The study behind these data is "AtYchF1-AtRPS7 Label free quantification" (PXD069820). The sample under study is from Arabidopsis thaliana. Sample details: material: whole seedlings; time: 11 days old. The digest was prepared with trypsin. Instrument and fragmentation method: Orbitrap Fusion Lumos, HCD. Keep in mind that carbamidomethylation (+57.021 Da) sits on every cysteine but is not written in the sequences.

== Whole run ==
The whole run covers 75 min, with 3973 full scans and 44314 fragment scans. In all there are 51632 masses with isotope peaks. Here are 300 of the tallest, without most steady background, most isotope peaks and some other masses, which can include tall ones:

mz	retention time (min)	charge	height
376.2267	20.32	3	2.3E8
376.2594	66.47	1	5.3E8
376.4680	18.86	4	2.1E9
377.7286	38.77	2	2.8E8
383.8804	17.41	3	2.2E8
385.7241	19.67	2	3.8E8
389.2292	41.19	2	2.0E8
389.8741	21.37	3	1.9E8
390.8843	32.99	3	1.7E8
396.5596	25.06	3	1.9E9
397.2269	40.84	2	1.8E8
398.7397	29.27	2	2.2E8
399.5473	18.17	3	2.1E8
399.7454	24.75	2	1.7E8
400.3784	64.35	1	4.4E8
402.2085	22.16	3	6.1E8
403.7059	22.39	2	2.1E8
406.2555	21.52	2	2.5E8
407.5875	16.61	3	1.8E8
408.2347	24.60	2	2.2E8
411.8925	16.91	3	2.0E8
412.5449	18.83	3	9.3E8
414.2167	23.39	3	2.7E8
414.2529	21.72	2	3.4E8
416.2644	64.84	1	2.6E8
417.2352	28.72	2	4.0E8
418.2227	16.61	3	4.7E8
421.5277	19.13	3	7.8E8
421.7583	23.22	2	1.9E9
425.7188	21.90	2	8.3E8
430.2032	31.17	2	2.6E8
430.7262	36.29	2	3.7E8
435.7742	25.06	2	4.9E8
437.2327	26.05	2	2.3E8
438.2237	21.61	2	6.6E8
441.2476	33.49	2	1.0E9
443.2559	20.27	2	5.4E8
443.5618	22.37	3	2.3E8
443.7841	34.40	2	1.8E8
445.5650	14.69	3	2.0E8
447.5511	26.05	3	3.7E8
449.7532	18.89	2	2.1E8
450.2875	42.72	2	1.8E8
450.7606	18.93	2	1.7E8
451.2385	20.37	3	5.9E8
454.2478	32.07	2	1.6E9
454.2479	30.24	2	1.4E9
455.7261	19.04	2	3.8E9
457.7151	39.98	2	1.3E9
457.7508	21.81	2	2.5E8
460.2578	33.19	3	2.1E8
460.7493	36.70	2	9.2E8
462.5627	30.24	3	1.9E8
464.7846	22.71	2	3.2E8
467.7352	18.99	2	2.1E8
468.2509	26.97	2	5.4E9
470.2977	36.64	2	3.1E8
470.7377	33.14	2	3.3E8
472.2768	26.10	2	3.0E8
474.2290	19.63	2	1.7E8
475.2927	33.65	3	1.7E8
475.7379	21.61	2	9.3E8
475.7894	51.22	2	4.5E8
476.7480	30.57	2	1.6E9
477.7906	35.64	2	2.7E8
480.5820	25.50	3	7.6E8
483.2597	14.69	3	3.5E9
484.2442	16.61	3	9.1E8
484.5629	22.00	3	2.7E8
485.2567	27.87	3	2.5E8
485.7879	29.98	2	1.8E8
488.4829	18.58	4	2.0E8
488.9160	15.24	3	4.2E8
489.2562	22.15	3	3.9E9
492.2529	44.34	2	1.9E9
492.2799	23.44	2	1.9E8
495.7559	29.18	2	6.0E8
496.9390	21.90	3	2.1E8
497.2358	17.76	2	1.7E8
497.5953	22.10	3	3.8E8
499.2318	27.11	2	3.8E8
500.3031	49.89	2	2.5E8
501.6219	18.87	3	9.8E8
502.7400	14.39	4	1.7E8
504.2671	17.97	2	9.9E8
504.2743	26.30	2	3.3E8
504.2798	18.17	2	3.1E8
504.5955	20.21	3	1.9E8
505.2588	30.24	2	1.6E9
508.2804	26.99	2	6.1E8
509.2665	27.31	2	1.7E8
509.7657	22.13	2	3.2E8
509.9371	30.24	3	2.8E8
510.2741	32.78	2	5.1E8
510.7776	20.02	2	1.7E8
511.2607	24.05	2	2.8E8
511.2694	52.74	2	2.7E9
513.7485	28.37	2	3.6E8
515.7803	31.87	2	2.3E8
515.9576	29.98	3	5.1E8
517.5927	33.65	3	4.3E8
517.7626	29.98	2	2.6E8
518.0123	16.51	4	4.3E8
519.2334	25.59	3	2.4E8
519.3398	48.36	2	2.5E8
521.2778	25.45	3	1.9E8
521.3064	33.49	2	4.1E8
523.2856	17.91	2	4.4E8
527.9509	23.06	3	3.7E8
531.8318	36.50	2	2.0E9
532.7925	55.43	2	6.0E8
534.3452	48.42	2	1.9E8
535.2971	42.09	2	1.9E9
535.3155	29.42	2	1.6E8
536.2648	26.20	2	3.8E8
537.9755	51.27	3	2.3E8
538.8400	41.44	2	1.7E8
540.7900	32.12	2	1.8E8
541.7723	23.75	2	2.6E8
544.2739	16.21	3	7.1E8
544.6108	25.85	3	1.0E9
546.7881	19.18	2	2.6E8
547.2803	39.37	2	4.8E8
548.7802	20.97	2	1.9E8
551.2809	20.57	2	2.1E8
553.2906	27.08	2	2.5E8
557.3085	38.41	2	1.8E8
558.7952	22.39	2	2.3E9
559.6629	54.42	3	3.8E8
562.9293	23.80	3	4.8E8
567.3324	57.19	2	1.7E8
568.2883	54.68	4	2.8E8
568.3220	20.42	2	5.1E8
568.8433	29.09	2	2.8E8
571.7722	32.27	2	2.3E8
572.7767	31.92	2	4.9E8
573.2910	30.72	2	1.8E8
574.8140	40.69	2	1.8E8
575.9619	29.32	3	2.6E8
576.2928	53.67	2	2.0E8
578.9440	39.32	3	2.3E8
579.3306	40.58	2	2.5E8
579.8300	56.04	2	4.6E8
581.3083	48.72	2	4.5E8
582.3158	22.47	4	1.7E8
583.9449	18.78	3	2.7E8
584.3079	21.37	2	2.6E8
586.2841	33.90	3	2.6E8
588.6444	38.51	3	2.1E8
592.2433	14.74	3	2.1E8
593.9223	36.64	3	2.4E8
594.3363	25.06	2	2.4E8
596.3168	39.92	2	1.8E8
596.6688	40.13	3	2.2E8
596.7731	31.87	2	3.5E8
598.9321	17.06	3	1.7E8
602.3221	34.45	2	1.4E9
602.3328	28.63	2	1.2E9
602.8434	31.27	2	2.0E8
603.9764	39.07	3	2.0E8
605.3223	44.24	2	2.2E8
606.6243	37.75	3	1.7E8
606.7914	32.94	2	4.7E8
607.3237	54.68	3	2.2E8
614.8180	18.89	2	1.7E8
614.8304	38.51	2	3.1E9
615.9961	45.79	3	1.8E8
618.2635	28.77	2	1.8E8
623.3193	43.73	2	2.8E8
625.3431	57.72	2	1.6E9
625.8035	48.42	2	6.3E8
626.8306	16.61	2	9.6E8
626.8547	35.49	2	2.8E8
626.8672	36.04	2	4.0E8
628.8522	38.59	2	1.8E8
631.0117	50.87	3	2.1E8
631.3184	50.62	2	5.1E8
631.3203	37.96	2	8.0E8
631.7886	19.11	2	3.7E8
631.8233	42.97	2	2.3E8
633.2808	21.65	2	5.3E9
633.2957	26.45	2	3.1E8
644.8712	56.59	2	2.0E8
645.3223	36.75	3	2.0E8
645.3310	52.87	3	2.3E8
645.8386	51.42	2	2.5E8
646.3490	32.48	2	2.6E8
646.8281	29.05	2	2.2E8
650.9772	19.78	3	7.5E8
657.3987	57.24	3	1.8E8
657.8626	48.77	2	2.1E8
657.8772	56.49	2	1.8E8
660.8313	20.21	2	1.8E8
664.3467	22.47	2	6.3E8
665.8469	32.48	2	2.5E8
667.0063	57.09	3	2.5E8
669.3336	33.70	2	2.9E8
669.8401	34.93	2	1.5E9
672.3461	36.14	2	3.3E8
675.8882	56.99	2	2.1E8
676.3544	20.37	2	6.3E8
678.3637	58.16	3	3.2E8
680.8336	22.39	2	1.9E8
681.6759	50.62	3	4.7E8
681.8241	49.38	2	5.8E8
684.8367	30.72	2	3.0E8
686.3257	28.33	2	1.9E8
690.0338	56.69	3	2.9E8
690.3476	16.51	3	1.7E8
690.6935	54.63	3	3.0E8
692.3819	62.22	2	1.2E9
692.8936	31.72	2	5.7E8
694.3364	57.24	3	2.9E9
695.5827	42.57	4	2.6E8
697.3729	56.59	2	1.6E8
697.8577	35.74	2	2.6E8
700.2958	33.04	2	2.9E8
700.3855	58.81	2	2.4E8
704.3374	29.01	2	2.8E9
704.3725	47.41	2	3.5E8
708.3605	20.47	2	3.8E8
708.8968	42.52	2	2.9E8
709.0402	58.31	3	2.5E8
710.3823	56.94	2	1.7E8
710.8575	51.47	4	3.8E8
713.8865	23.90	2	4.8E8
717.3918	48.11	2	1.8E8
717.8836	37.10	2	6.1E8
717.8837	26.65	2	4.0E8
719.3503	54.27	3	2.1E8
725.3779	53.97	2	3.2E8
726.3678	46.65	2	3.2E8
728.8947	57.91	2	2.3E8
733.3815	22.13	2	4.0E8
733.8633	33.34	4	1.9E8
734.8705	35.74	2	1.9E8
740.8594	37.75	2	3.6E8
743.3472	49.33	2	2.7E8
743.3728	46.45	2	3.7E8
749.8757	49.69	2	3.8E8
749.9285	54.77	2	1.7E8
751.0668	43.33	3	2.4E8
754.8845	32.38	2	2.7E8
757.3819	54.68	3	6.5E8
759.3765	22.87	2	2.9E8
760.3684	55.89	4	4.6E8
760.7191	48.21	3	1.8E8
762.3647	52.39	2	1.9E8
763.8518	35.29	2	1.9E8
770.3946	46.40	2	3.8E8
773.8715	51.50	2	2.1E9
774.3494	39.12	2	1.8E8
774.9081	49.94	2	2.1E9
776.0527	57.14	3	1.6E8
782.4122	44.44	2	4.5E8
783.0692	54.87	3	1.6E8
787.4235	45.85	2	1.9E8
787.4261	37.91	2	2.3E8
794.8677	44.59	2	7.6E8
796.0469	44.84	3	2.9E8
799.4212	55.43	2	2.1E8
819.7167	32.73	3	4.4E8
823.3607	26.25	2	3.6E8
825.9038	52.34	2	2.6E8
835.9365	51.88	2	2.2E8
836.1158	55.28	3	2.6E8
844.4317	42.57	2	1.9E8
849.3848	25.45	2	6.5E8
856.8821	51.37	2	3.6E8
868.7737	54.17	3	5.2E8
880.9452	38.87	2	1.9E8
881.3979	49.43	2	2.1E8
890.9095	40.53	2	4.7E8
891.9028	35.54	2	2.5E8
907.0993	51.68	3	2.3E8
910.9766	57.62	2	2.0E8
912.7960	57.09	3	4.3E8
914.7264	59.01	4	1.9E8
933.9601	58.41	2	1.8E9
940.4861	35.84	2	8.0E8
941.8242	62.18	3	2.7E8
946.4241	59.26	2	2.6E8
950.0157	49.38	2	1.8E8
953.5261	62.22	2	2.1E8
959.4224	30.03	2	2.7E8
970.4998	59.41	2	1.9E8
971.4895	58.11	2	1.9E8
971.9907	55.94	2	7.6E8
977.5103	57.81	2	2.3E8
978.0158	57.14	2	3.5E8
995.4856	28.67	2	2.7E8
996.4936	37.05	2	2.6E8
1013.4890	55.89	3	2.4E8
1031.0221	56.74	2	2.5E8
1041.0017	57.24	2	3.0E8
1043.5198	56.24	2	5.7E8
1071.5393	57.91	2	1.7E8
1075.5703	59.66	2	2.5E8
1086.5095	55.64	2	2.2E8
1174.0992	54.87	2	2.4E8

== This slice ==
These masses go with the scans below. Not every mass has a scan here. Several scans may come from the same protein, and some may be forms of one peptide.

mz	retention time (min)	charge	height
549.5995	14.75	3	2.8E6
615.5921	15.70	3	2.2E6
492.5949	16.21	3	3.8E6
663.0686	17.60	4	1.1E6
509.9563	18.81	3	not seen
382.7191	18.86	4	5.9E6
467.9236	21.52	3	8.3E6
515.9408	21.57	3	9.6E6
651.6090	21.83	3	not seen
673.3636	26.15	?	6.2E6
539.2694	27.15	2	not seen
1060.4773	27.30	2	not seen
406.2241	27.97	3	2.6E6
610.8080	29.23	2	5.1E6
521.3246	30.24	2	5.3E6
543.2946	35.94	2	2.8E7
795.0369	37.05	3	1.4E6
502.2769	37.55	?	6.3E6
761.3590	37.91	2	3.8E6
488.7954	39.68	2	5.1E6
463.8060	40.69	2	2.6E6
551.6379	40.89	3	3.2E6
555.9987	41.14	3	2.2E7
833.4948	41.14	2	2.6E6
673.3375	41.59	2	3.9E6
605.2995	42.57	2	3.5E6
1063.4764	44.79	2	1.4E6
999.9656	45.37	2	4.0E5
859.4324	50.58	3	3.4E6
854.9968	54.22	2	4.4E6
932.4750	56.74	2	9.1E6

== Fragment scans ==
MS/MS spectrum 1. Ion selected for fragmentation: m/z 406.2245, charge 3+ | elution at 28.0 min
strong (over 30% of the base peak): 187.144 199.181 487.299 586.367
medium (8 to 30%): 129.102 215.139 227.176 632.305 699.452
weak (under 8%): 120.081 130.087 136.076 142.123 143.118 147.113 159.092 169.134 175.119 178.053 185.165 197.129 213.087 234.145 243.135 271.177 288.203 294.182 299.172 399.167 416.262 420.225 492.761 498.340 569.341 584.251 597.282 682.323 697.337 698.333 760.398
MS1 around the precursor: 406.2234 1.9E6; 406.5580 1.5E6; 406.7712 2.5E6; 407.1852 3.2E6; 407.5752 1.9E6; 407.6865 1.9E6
Candidate: TIELKPDWSK
Estimated probability: 99%
Other contenders: none
Ions assigned: 129.102 y1-H2O, 130.087 y1-NH3, 147.113 y1, 159.092 imm(W), 187.144 a2, 197.129 b2-H2O, 215.139 b2, 234.145 y2, 399.167 int. PDW, 420.225 y3, 492.761 y8-H2O²⁺, 632.305 y5, 760.398 y6
Likely interfering peptide: LLVAQIR, 2+, precursor 406.77. Ions: 175.119 y1, 227.176 b2, 288.203 y2, 416.262 y3, 487.299 y4, 586.367 y5, 699.452 y6

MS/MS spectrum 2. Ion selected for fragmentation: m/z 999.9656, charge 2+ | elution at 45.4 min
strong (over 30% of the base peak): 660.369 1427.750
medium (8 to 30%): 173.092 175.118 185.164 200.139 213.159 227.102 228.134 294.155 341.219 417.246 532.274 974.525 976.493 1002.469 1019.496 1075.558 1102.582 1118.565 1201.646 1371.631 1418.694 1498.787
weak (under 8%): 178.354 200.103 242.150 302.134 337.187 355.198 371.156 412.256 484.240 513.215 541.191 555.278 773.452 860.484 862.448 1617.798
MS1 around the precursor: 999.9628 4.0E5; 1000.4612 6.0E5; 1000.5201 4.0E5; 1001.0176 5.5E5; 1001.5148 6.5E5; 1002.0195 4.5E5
Candidate: QVMNGVCTALYTDEELR
Estimated probability: 90%
Other contenders: none
Ions assigned: 175.118 y1, 200.139 a2, 228.134 b2, 417.246 y3, 513.215 b5-NH3, 555.278 y9²⁺

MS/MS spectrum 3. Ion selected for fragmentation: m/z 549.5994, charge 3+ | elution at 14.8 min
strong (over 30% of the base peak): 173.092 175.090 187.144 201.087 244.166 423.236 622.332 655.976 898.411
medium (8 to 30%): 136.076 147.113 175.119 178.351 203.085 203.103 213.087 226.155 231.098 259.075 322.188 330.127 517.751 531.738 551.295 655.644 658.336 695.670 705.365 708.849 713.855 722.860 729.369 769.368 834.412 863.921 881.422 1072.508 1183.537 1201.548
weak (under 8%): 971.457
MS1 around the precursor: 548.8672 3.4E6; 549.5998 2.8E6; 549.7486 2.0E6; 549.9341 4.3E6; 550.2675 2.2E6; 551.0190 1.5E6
Candidate: AMETYQEGLKHDPK
Estimated probability: 90%
Other contenders: none
Ions assigned: 136.076 imm(Y), 147.113 y1, 175.090 a2, 203.085 b2, 226.155 y2-H2O, 244.166 y2, 658.336 y11²⁺, 713.855 y12-H2O²⁺, 722.860 y12²⁺

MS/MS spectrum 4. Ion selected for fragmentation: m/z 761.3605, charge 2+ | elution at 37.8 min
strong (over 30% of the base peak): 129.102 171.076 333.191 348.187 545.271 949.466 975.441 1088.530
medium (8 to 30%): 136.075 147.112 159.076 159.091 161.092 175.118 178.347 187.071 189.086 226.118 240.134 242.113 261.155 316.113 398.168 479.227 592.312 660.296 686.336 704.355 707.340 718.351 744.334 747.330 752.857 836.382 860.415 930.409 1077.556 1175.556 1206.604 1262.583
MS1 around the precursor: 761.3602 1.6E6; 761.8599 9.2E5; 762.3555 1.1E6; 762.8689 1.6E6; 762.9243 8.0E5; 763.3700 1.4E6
Candidate: DAEEKLEDLMSNK
Estimated probability: 99%
Other contenders: none
Ions assigned: 129.102 y1-H2O, 147.112 y1, 159.076 a2, 187.071 b2, 261.155 y2, 316.113 b3, 348.187 y3, 479.227 y4, 592.312 y5, 686.336 b6, 707.340 y6, 836.382 y7, 930.409 b8, 949.466 y8, 1077.556 y9, 1206.604 y10

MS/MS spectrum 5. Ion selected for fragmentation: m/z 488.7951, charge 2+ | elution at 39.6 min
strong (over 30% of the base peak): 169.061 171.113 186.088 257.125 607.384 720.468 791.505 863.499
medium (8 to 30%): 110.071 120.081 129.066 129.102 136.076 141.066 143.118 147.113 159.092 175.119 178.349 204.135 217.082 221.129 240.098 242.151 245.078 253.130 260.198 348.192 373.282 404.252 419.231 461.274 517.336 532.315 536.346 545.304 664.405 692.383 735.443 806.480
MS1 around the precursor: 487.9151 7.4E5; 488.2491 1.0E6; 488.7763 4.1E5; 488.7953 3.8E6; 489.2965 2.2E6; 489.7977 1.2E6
Candidate: LGAAFIGLSK
Estimated probability: 99%
Other contenders: none
Ions assigned: 120.081 imm(F), 129.102 y1-H2O, 143.118 a2, 147.113 y1, 171.113 b2, 242.151 b3, 404.252 y4, 517.336 y5, 664.405 y6, 735.443 y7, 806.480 y8, 863.499 y9
Likely interfering peptide: GQALAYLLK, 2+, precursor 488.79. Ions: 186.088 b2, 257.125 b3, 260.198 y2, 373.282 y3, 536.346 y4, 607.384 y5, 720.468 y6, 791.505 y7

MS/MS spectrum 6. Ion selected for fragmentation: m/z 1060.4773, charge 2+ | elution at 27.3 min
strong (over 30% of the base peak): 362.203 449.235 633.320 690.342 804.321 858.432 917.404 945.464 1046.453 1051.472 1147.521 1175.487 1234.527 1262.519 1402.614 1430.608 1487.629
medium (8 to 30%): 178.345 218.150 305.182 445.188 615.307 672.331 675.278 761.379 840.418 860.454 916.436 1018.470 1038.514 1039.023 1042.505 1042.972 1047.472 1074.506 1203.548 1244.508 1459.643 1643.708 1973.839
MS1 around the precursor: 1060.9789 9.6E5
Candidate: (ac)-MDRTEEIEESPAGPSSGSAK
Estimated probability: 99%
Other contenders: none
Ions assigned: 218.150 y2, 305.182 y3, 362.203 y4, 445.188 b3, 449.235 y5, 615.307 y7-H2O, 633.320 y7, 672.331 y8-H2O, 675.278 b5, 690.342 y8, 761.379 y9, 804.321 b6, 840.418 y10-H2O, 858.432 y10, 916.436 y18²⁺, 917.404 b7, 945.464 y11, 1046.453 b8, 1051.472 prec-H2O²⁺, 1074.506 y12, 1175.487 b9, 1203.548 y13, 1234.527 a10, 1244.508 b10-H2O, 1262.519 b10, 1402.614 a12, 1430.608 b12, 1459.643 a13, 1487.629 b13, 1973.839 b19

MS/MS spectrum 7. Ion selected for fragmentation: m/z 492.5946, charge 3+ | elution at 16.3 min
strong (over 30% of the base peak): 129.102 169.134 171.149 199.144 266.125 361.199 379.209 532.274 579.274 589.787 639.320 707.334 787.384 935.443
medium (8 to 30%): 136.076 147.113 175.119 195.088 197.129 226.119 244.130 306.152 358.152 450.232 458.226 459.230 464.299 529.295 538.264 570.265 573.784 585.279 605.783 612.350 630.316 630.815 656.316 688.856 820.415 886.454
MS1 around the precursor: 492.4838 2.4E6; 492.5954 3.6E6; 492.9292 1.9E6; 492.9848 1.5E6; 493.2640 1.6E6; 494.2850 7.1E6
Candidate: VVVDKDLQETSSR
Estimated probability: 99%
Other contenders: none
Ions assigned: 171.149 a2, 175.119 y1, 199.144 b2, 244.130 int. DK, 450.232 y4, 458.226 int. VDKD, 532.274 y9²⁺, 579.274 y5, 589.787 y10²⁺, 630.316 y11-H2O²⁺, 630.815 y11-H2O²⁺ iso1, 639.320 y11²⁺, 688.856 y12²⁺, 707.334 y6, 820.415 y7, 935.443 y8

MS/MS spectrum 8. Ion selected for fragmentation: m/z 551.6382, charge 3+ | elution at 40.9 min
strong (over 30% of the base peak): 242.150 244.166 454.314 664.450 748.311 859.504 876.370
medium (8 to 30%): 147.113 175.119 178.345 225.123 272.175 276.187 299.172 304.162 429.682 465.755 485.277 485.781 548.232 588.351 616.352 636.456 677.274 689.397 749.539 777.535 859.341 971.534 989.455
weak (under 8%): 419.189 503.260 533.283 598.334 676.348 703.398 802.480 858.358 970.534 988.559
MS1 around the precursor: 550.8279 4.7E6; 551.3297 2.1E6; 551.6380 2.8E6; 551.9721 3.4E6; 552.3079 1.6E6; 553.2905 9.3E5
Candidate: RAILPILQAEEDER
Estimated probability: 99%
Other contenders: none
Ions assigned: 175.119 y1, 276.187 b5²⁺, 304.162 y2, 419.189 y3, 429.682 y7-H2O²⁺, 454.314 b4, 548.232 y4, 636.456 a6, 664.450 b6, 677.274 y5, 748.311 y6, 749.539 a7, 777.535 b7, 858.358 y7-H2O, 859.341 y7-NH3, 876.370 y7, 989.455 y8
Likely interfering peptide: IQGIGAGFIPK, 2+, precursor 550.83. Ions: 147.113 y1, 242.150 b2, 244.166 y2, 299.172 b3, 689.397 y7, 802.480 y8, 859.504 y9

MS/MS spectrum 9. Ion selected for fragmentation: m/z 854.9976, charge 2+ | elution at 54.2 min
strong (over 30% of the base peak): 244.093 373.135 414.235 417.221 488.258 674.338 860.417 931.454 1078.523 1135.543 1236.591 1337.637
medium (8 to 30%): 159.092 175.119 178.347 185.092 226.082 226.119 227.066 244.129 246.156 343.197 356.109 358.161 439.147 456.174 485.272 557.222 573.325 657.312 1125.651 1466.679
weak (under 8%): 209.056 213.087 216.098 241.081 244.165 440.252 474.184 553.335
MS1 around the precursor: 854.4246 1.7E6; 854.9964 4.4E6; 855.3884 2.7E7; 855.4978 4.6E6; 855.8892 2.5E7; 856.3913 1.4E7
Candidate: (carb)-TVVAAVPVDKLPLESK
Estimated probability: 40%
Other contenders: TLQPFILKKQHEAR (10%)
Ions assigned for the first candidate: 226.119 b2-H2O, 244.129 b2, 343.197 b3, 414.235 b4, 485.272 b5, 573.325 y5, 1125.651 y10

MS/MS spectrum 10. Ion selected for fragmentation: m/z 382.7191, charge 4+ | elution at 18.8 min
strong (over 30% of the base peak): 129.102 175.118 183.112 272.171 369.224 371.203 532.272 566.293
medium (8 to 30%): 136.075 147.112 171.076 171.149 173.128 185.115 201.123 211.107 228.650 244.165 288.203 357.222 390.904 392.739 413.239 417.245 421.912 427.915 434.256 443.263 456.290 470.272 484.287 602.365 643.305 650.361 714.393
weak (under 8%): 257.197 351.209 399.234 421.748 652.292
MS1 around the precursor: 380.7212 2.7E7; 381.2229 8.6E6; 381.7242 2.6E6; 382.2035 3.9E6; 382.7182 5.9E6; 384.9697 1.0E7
Candidate: EVESLKKPFTPPR
Estimated probability: 99%
Other contenders: none
Ions assigned: 175.118 y1, 185.115 y3²⁺, 201.123 a2, 211.107 b2-H2O, 272.171 y2, 369.224 y3, 390.904 y10³⁺, 421.748 y7²⁺, 470.272 y4, 714.393 y6

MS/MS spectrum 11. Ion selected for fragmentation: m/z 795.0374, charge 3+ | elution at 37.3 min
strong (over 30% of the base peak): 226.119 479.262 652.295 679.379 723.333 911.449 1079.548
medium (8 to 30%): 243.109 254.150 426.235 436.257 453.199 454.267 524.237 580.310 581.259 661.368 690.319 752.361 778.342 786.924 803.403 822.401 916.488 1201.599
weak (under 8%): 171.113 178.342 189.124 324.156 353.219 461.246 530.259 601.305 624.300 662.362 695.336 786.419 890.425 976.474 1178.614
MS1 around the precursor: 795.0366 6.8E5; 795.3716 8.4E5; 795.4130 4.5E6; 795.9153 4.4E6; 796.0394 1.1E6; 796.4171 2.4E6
Candidate: ELEQQEYFDPTIAEEEREK
Estimated probability: 60%
Other contenders: none
Ions assigned: 601.305 y10²⁺, 890.425 y7, 1201.599 y10

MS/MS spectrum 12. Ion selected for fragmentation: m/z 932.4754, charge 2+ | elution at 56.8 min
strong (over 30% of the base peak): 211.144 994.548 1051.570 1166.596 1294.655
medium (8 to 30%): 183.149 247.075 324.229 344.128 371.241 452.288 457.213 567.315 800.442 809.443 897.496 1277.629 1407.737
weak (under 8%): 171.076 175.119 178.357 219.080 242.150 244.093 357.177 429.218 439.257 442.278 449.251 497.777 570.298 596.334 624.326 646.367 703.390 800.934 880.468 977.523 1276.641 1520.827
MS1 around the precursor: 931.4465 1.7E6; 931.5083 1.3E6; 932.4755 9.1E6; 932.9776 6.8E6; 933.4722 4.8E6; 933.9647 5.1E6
Candidate: DMPLLQDGPPPGGFAPVR
Estimated probability: 99%
Other contenders: none
Ions assigned: 175.119 y1, 183.149 int. PL-CO, 211.144 int. PL, 219.080 a2, 242.150 int. LQ, 244.093 int. QD, 247.075 b2, 324.229 int. PLL, 344.128 b3, 357.177 int. LQD, 371.241 y3, 429.218 a4, 442.278 y4, 449.251 y9²⁺, 452.288 int. PLLQ, 457.213 b4, 497.777 y10²⁺, 567.315 int. PLLQD, 570.298 b5, 646.367 y6, 703.390 y7, 800.442 y8, 800.934 y16-NH3²⁺, 809.443 y16²⁺, 880.468 y9-NH3, 897.496 y9, 977.523 y10-NH3, 994.548 y10, 1051.570 y11, 1166.596 y12, 1276.641 y13-H2O, 1277.629 y13-NH3, 1294.655 y13, 1407.737 y14, 1520.827 y15

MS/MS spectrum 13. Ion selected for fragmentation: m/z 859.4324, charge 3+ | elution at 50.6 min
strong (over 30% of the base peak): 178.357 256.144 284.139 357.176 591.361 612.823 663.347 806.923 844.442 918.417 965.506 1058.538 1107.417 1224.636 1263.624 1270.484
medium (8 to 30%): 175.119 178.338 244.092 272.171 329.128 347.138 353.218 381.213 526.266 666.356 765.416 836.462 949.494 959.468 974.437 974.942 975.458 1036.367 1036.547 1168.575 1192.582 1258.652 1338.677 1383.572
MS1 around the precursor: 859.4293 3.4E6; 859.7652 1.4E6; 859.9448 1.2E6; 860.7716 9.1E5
Candidate: IQDLTGLSGEGNKAQDYLCGLAPR
Estimated probability: 90%
Other contenders: none
Ions assigned: 175.119 y1, 272.171 y2, 357.176 b3, 949.494 y8, 1192.582 y10, 1263.624 y11

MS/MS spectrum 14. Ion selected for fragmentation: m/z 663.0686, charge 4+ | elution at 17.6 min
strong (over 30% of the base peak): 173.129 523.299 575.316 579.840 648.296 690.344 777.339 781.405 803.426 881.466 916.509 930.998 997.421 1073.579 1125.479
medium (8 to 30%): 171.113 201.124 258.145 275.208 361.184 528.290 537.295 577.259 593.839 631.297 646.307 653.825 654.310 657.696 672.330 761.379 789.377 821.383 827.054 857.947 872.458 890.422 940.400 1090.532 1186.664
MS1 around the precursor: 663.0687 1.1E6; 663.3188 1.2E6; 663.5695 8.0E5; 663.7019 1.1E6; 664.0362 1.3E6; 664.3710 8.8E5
Candidate: VANSEESNLKDEDKSIESNDVAQK
Estimated probability: 60%
Other contenders: none
Ions assigned: 171.113 b2, 258.145 y2-NH3, 761.379 y7, 827.054 y22³⁺, 890.422 y8, 1090.532 y10

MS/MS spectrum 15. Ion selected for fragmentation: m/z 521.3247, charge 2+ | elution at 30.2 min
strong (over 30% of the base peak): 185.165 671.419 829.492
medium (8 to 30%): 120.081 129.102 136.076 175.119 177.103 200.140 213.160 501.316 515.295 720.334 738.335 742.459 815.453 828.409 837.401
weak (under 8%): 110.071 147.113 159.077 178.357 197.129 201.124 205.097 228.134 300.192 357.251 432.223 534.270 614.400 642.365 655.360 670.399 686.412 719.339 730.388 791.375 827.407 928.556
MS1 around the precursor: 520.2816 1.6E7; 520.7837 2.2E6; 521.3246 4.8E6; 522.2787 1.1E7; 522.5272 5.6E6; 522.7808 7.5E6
Candidate: LVSAGIVQVR
Estimated probability: 99%
Other contenders: none
Ions assigned: 159.077 int. SA, 175.119 y1, 185.165 a2, 200.140 int. VQ-CO, 213.160 b2, 228.134 int. VQ, 300.192 b3, 501.316 y4, 614.400 y5, 671.419 y6, 742.459 y7, 829.492 y8, 928.556 y9

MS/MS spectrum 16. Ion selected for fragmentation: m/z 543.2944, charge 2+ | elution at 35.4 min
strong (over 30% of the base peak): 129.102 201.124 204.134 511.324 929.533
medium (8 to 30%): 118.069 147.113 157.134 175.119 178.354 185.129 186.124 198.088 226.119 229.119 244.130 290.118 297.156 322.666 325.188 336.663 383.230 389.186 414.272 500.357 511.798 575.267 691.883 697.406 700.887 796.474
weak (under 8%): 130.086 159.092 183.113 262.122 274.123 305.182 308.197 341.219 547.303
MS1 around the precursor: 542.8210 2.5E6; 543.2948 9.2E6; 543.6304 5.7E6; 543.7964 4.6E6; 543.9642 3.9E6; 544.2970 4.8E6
Candidate: KGAIQFFM(ox)K
Estimated probability: 90%
Other contenders: none
Ions assigned: 129.102 y1-H2O, 130.086 y1-NH3, 147.113 y1, 186.124 b2

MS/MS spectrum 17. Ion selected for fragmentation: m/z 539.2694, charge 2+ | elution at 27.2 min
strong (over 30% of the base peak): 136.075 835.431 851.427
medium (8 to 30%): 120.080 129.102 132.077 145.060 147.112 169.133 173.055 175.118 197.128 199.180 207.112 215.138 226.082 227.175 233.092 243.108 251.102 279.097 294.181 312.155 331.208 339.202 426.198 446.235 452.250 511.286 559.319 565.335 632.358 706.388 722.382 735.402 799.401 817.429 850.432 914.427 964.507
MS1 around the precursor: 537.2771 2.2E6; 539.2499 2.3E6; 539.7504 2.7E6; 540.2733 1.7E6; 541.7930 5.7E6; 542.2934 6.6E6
Candidate: NQEFLDGVR
Estimated probability: 99%
Other contenders: none
Ions assigned: 120.080 imm(F), 175.118 y1, 226.082 b2-NH3, 243.108 b2, 331.208 y3, 446.235 y4, 559.319 y5, 706.388 y6, 835.431 y7
Likely interfering peptide: YDSM(ox)LGTFK, 2+, precursor 539.25. Ions: 147.112 y1, 279.097 b2, 294.181 y2, 452.250 y4, 565.335 y5, 799.401 y7, 914.427 y8

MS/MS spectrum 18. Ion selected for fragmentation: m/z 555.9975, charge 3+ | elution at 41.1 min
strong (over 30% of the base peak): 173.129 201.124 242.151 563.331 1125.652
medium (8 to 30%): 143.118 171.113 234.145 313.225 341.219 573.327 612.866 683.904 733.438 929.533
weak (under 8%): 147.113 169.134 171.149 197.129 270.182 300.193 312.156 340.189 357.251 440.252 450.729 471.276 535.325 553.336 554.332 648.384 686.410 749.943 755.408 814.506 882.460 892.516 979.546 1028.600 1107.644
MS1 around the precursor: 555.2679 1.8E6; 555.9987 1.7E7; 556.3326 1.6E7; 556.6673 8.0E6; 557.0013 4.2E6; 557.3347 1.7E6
Candidate: TVVAAVPVDKLPLESK
Estimated probability: 99%
Other contenders: none
Ions assigned: 143.118 int. VA-CO, 147.113 y1, 169.134 int. VP-CO, 171.113 int. VA, 173.129 a2, 197.129 int. VP, 201.124 b2, 234.145 y2, 242.151 int. VAA, 270.182 int. VVA, 300.193 b3, 312.156 int. PVD, 340.189 int. PLE, 341.219 int. VVAA, 440.252 int. PVDK, 553.336 int. PVDKL, 554.332 y10-H2O²⁺, 563.331 y10²⁺, 573.327 y5, 612.866 y11²⁺, 648.384 y12²⁺, 683.904 y13²⁺, 686.410 y6, 733.438 y14²⁺, 814.506 y7, 929.533 y8, 1028.600 y9, 1107.644 y10-H2O, 1125.652 y10

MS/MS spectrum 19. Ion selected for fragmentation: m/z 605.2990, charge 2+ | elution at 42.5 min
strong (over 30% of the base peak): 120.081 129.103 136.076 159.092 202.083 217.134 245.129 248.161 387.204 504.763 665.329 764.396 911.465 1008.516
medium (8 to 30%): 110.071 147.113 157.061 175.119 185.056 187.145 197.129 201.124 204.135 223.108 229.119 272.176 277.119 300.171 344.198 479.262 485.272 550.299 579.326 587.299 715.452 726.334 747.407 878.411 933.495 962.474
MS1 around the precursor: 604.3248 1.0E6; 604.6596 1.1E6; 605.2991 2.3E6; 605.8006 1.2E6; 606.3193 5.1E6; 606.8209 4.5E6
Candidate: SNPFVDAFQGK
Estimated probability: 99%
Other contenders: none
Ions assigned: 120.081 imm(F), 129.103 y1-H2O, 147.113 y1, 185.056 b2-NH3, 202.083 b2, 204.135 y2, 217.134 int. PF-CO, 245.129 int. PF, 344.198 int. PFV, 479.262 y4, 504.763 y9²⁺, 550.299 y5, 665.329 y6, 764.396 y7, 878.411 b8, 911.465 y8, 1008.516 y9

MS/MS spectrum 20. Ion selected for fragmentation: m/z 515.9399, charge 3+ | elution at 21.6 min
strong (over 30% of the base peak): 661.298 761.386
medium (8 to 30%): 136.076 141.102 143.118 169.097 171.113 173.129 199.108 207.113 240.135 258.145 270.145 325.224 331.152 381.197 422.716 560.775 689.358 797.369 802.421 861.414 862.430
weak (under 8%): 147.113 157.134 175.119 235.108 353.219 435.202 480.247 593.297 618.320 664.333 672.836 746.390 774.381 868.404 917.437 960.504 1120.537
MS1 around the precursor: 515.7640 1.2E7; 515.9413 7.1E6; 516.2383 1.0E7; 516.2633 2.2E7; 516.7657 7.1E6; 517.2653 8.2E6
Candidate: LAQICGTIAADEKR
Estimated probability: 90%
Other contenders: none
Ions assigned: 157.134 a2, 175.119 y1, 560.775 y10²⁺, 618.320 y5, 672.836 y12-NH3²⁺, 689.358 y6, 960.504 y9, 1120.537 y10
Likely interfering peptide: GLSIPECQK, 2+, precursor 516.26. Ions: 147.113 y1, 171.113 b2, 258.145 b3, 435.202 y3, 661.298 y5, 774.381 y6, 861.414 y7

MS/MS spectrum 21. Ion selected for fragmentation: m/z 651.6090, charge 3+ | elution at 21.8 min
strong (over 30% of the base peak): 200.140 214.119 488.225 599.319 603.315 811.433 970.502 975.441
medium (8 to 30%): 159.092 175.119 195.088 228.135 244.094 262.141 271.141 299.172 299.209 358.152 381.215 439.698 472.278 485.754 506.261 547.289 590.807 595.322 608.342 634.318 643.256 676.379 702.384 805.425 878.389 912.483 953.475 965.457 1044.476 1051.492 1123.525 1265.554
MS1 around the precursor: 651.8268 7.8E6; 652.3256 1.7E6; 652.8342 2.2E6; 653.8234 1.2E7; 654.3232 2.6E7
Candidate: SSADNLAGWDDSDNDDKK
Estimated probability: 60%
Other contenders: none
Ions assigned: 159.092 imm(W)
Likely interfering peptide: GHYLNATAGTCEEMIKR, 3+, precursor 650.98. Ions: 175.119 y1, 195.088 b2, 358.152 b3, 676.379 y5, 805.425 y6, 965.457 y7, 1123.525 y9

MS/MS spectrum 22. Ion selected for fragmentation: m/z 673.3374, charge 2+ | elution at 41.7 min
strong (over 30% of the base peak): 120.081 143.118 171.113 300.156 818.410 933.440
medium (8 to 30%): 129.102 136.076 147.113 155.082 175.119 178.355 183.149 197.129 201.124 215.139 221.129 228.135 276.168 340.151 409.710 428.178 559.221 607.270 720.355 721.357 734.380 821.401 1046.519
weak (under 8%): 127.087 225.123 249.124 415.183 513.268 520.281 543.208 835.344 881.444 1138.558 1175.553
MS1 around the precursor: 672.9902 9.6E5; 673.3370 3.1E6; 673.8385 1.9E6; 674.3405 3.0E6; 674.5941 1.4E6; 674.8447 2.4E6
Candidate: GLEIDPSNEMLK
Estimated probability: 99%
Other contenders: none
Ions assigned: 129.102 y1-H2O, 143.118 a2, 147.113 y1, 171.113 b2, 300.156 b3, 409.710 y7²⁺, 428.178 int. PSNE, 520.281 y4, 559.221 int. PSNEM, 721.357 y6, 818.410 y7, 933.440 y8, 1046.519 y9
Likely interfering peptide: ADLNVPLDDNQTITDDTR, 3+, precursor 672.66. Ions: 175.119 y1, 276.168 y2, 513.268 b5, 607.270 y5, 720.355 y6, 821.401 y7

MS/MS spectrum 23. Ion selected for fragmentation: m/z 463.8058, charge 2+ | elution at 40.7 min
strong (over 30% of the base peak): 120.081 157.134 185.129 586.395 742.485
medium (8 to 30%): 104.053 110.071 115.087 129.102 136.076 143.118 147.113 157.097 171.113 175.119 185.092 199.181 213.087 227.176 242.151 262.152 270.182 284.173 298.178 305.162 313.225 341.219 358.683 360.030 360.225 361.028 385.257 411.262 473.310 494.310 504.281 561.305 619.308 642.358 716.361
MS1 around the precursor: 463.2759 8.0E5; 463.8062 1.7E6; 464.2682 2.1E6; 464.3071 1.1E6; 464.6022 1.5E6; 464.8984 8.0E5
Candidate: ALGVLLNVK
Estimated probability: 99%
Other contenders: none
Ions assigned: 129.102 y1-H2O, 143.118 int. LG-CO, 147.113 y1, 157.097 int. GV, 157.134 a2, 171.113 int. LG, 185.129 b2, 199.181 int. LL-CO, 227.176 int. LL, 242.151 b3, 270.182 int. LGV, 313.225 a4, 341.219 b4, 360.225 y3, 473.310 y4, 586.395 y5, 742.485 y7
Likely interfering peptide: KVEFGLPDLESR, 3+, precursor 463.92. Ions: 175.119 y1, 262.152 y2, 504.281 b4, 561.305 b5, 619.308 y5, 716.361 y6

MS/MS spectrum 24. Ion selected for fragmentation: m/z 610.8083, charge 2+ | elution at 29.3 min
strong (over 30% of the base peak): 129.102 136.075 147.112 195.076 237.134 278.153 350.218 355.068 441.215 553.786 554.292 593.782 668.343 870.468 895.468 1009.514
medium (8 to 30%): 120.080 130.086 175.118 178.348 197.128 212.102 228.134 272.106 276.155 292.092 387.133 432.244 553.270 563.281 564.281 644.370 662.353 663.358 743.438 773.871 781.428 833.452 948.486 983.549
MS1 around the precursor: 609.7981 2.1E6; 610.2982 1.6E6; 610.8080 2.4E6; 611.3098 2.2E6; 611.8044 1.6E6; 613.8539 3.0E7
Candidate: NPNNLNLYMK
Estimated probability: 99%
Other contenders: none
Ions assigned: 129.102 y1-H2O, 130.086 y1-NH3, 136.075 imm(Y), 147.112 y1, 195.076 b2-NH3, 212.102 b2, 228.134 int. NL, 278.153 y2, 441.215 y3, 553.270 b5, 553.786 y9²⁺, 554.292 y9²⁺ iso1, 668.343 y5, 781.428 y6, 895.468 y7, 1009.514 y8

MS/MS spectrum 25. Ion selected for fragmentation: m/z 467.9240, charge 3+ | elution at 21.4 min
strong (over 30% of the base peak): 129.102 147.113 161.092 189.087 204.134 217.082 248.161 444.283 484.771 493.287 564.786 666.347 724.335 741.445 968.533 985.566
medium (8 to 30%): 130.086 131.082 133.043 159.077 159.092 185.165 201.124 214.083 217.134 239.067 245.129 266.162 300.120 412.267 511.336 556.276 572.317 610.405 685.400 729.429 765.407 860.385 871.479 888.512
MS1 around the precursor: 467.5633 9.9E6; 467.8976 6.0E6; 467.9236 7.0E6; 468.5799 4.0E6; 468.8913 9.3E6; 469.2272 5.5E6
Candidate: TSEVPFMVVHKK
Estimated probability: 99%
Other contenders: none
Ions assigned: 129.102 y1-H2O, 130.086 y1-NH3, 147.113 y1, 161.092 a2, 189.087 b2, 217.082 int. SE, 217.134 int. PF-CO, 245.129 int. PF, 266.162 int. HK, 300.120 b3-H2O, 412.267 y3, 484.771 y8-NH3²⁺, 493.287 y8²⁺, 511.336 y4, 610.405 y5, 741.445 y6, 888.512 y7, 968.533 y8-NH3, 985.566 y8

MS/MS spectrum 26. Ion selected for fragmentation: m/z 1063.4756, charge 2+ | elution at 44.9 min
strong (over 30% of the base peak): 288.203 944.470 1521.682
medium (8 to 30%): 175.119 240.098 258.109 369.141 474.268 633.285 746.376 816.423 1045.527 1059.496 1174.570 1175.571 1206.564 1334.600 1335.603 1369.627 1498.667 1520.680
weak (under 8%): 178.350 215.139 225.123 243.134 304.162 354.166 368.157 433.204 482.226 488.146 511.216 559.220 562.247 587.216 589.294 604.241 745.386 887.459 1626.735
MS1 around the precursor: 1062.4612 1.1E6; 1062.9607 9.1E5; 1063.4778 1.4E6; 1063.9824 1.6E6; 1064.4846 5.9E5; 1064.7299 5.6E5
Candidate: ELEQQEYFDPTIAEEER
Estimated probability: 90%
Other contenders: none
Ions assigned: 175.119 y1, 215.139 a2, 225.123 b2-H2O, 240.098 int. EQ-H2O, 243.134 b2, 258.109 int. EQ, 304.162 y2, 354.166 b3-H2O, 433.204 y3, 482.226 b4-H2O, 562.247 y4, 633.285 y5, 746.376 y6, 944.470 y8, 1059.496 y9, 1206.564 y10, 1369.627 y11, 1498.667 y12, 1626.735 y13

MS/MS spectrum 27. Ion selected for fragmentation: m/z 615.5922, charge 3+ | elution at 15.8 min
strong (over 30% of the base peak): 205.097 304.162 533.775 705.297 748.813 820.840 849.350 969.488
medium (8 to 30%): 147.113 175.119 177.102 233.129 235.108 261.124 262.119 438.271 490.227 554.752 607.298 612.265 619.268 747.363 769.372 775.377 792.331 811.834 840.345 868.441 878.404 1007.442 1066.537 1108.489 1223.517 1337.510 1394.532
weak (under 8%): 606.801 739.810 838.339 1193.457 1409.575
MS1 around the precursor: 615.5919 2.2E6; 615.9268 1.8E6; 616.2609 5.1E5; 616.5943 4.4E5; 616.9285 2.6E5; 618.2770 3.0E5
Candidate: FGGSSGEDTEMKEADER
Estimated probability: 99%
Other contenders: none
Ions assigned: 175.119 y1, 177.102 a2, 205.097 b2, 262.119 b3, 304.162 y2, 490.227 y4, 554.752 y9²⁺, 612.265 y10²⁺, 619.268 y5, 705.297 y12²⁺, 739.810 y13-H2O²⁺, 747.363 y6, 748.813 y13²⁺, 792.331 y14²⁺, 811.834 y15-H2O²⁺, 820.840 y15²⁺, 840.345 y16-H2O²⁺, 849.350 y16²⁺, 878.404 y7, 1007.442 y8, 1108.489 y9, 1223.517 y10, 1409.575 y12

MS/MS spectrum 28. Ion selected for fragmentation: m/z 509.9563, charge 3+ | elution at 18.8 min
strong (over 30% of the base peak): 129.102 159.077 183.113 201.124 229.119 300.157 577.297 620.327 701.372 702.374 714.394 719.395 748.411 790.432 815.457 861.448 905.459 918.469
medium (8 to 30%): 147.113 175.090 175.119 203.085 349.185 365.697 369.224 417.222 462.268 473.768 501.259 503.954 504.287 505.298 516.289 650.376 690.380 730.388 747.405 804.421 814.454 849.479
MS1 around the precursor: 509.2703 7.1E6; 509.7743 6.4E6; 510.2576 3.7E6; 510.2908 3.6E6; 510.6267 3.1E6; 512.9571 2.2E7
Same neutral mass as scan 10, at another charge and at about the same time. Recurring here: that scan's y1, y3 and y6.
Candidate: EVESLKKPFTPPR
Estimated probability: 90%
Other contenders: none
Ions assigned: 175.119 y1, 201.124 a2, 229.119 b2, 349.185 y6-NH3²⁺, 369.224 y3, 503.954 prec-H2O³⁺, 504.287 prec-H2O³⁺ iso1, 650.376 y11²⁺, 714.394 y6
Likely interfering peptide: AMIGQVAGGGR, 2+, precursor 508.77. Ions: 203.085 b2, 417.222 y5, 516.289 y6, 701.372 y8, 814.454 y9

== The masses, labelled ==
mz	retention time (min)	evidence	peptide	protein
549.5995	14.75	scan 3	AMETYQEGLKHDPK	HOP3
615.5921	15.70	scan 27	FGGSSGEDTEMKEADER	HOP3
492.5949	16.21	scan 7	VVVDKDLQETSSR	SLH domain-containing protein (A0A654G3J9)
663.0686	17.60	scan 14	VANSEESNLKDEDKSIESNDVAQK (uncertain)	SLH domain-containing protein (A0A654G3J9), if the peptide is right
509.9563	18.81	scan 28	EVESLKKPFTPPR	FAB2
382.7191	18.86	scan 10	EVESLKKPFTPPR	FAB2
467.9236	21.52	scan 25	TSEVPFMVVHKK	Translocon-associated protein subunit beta (A0A178UED6)
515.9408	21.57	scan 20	LAQICGTIAADEKR	FAB2
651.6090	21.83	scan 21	SSADNLAGWDDSDNDDKK (uncertain)	SLH domain-containing protein (A0A654G3J9), if the peptide is right
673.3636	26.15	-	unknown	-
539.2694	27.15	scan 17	NQEFLDGVR	HOP3
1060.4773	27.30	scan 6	(ac)-MDRTEEIEESPAGPSSGSAK	At4g33625 (Q8GXK1)
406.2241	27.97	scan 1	TIELKPDWSK	HOP3
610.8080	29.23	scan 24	NPNNLNLYMK	HOP3
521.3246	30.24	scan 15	LVSAGIVQVR	HOP3
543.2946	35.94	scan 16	KGAIQFFM(ox)K	HOP3
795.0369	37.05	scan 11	ELEQQEYFDPTIAEEEREK (uncertain)	HOP3, if the peptide is right
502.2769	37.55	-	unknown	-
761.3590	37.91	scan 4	DAEEKLEDLMSNK	SLH domain-containing protein (A0A654G3J9)
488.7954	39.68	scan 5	LGAAFIGLSK	HOP3
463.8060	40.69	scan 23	ALGVLLNVK	HOP3
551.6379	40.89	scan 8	RAILPILQAEEDER	At2g33220
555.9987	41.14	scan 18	TVVAAVPVDKLPLESK	PSRP5
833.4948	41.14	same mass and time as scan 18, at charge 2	TVVAAVPVDKLPLESK	PSRP5
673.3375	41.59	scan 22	GLEIDPSNEMLK	HOP3
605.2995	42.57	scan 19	SNPFVDAFQGK	HOP3
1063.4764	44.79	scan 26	ELEQQEYFDPTIAEEER	HOP3
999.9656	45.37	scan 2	QVMNGVCTALYTDEELR	OEP37
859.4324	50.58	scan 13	IQDLTGLSGEGNKAQDYLCGLAPR	FAB2
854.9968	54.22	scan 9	(carb)-TVVAAVPVDKLPLESK (only a guess)	PSRP5, if the peptide is right
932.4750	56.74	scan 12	DMPLLQDGPPPGGFAPVR	At2g33220 (or a close relative)

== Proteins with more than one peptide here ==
- Scans 1, 3, 5, 15, 16, 17, 19, 22, 23, 24, 26 and 27: 12 peptides of Hsp70-Hsp90 organizing protein 3 (HOP3, Q9STH1). These scans cover residues 62-71, 76-85, 96-107, 122-132, 163-172, 179-204, 357-373, 443-451, 456-478 and 549-558 of its 558 residues. Scan 11 may belong here too.
- Scans 4 and 7: 2 peptides of SLH domain-containing protein (AN1_LOCUS23128, A0A654G3J9). These scans cover residues 730-742 and 815-827 of its 946 residues. Scans 14 and 21 may belong here too.
- Scans 8 and 12: 2 peptides of NADH dehydrogenase [ubiquinone] 1 alpha subcomplex subunit 13-B (At2g33220, O49313). These scans cover residues 17-34 and 83-96 of its 143 residues. 1 of the peptides could also come from a close relative.
- Scans 10, 13, 20 and 28: 3 peptides of Stearoyl-[acyl-carrier-protein] 9-desaturase 7, chloroplastic (FAB2, O22832). These scans cover residues 48-60, 256-269 and 348-371 of its 401 residues.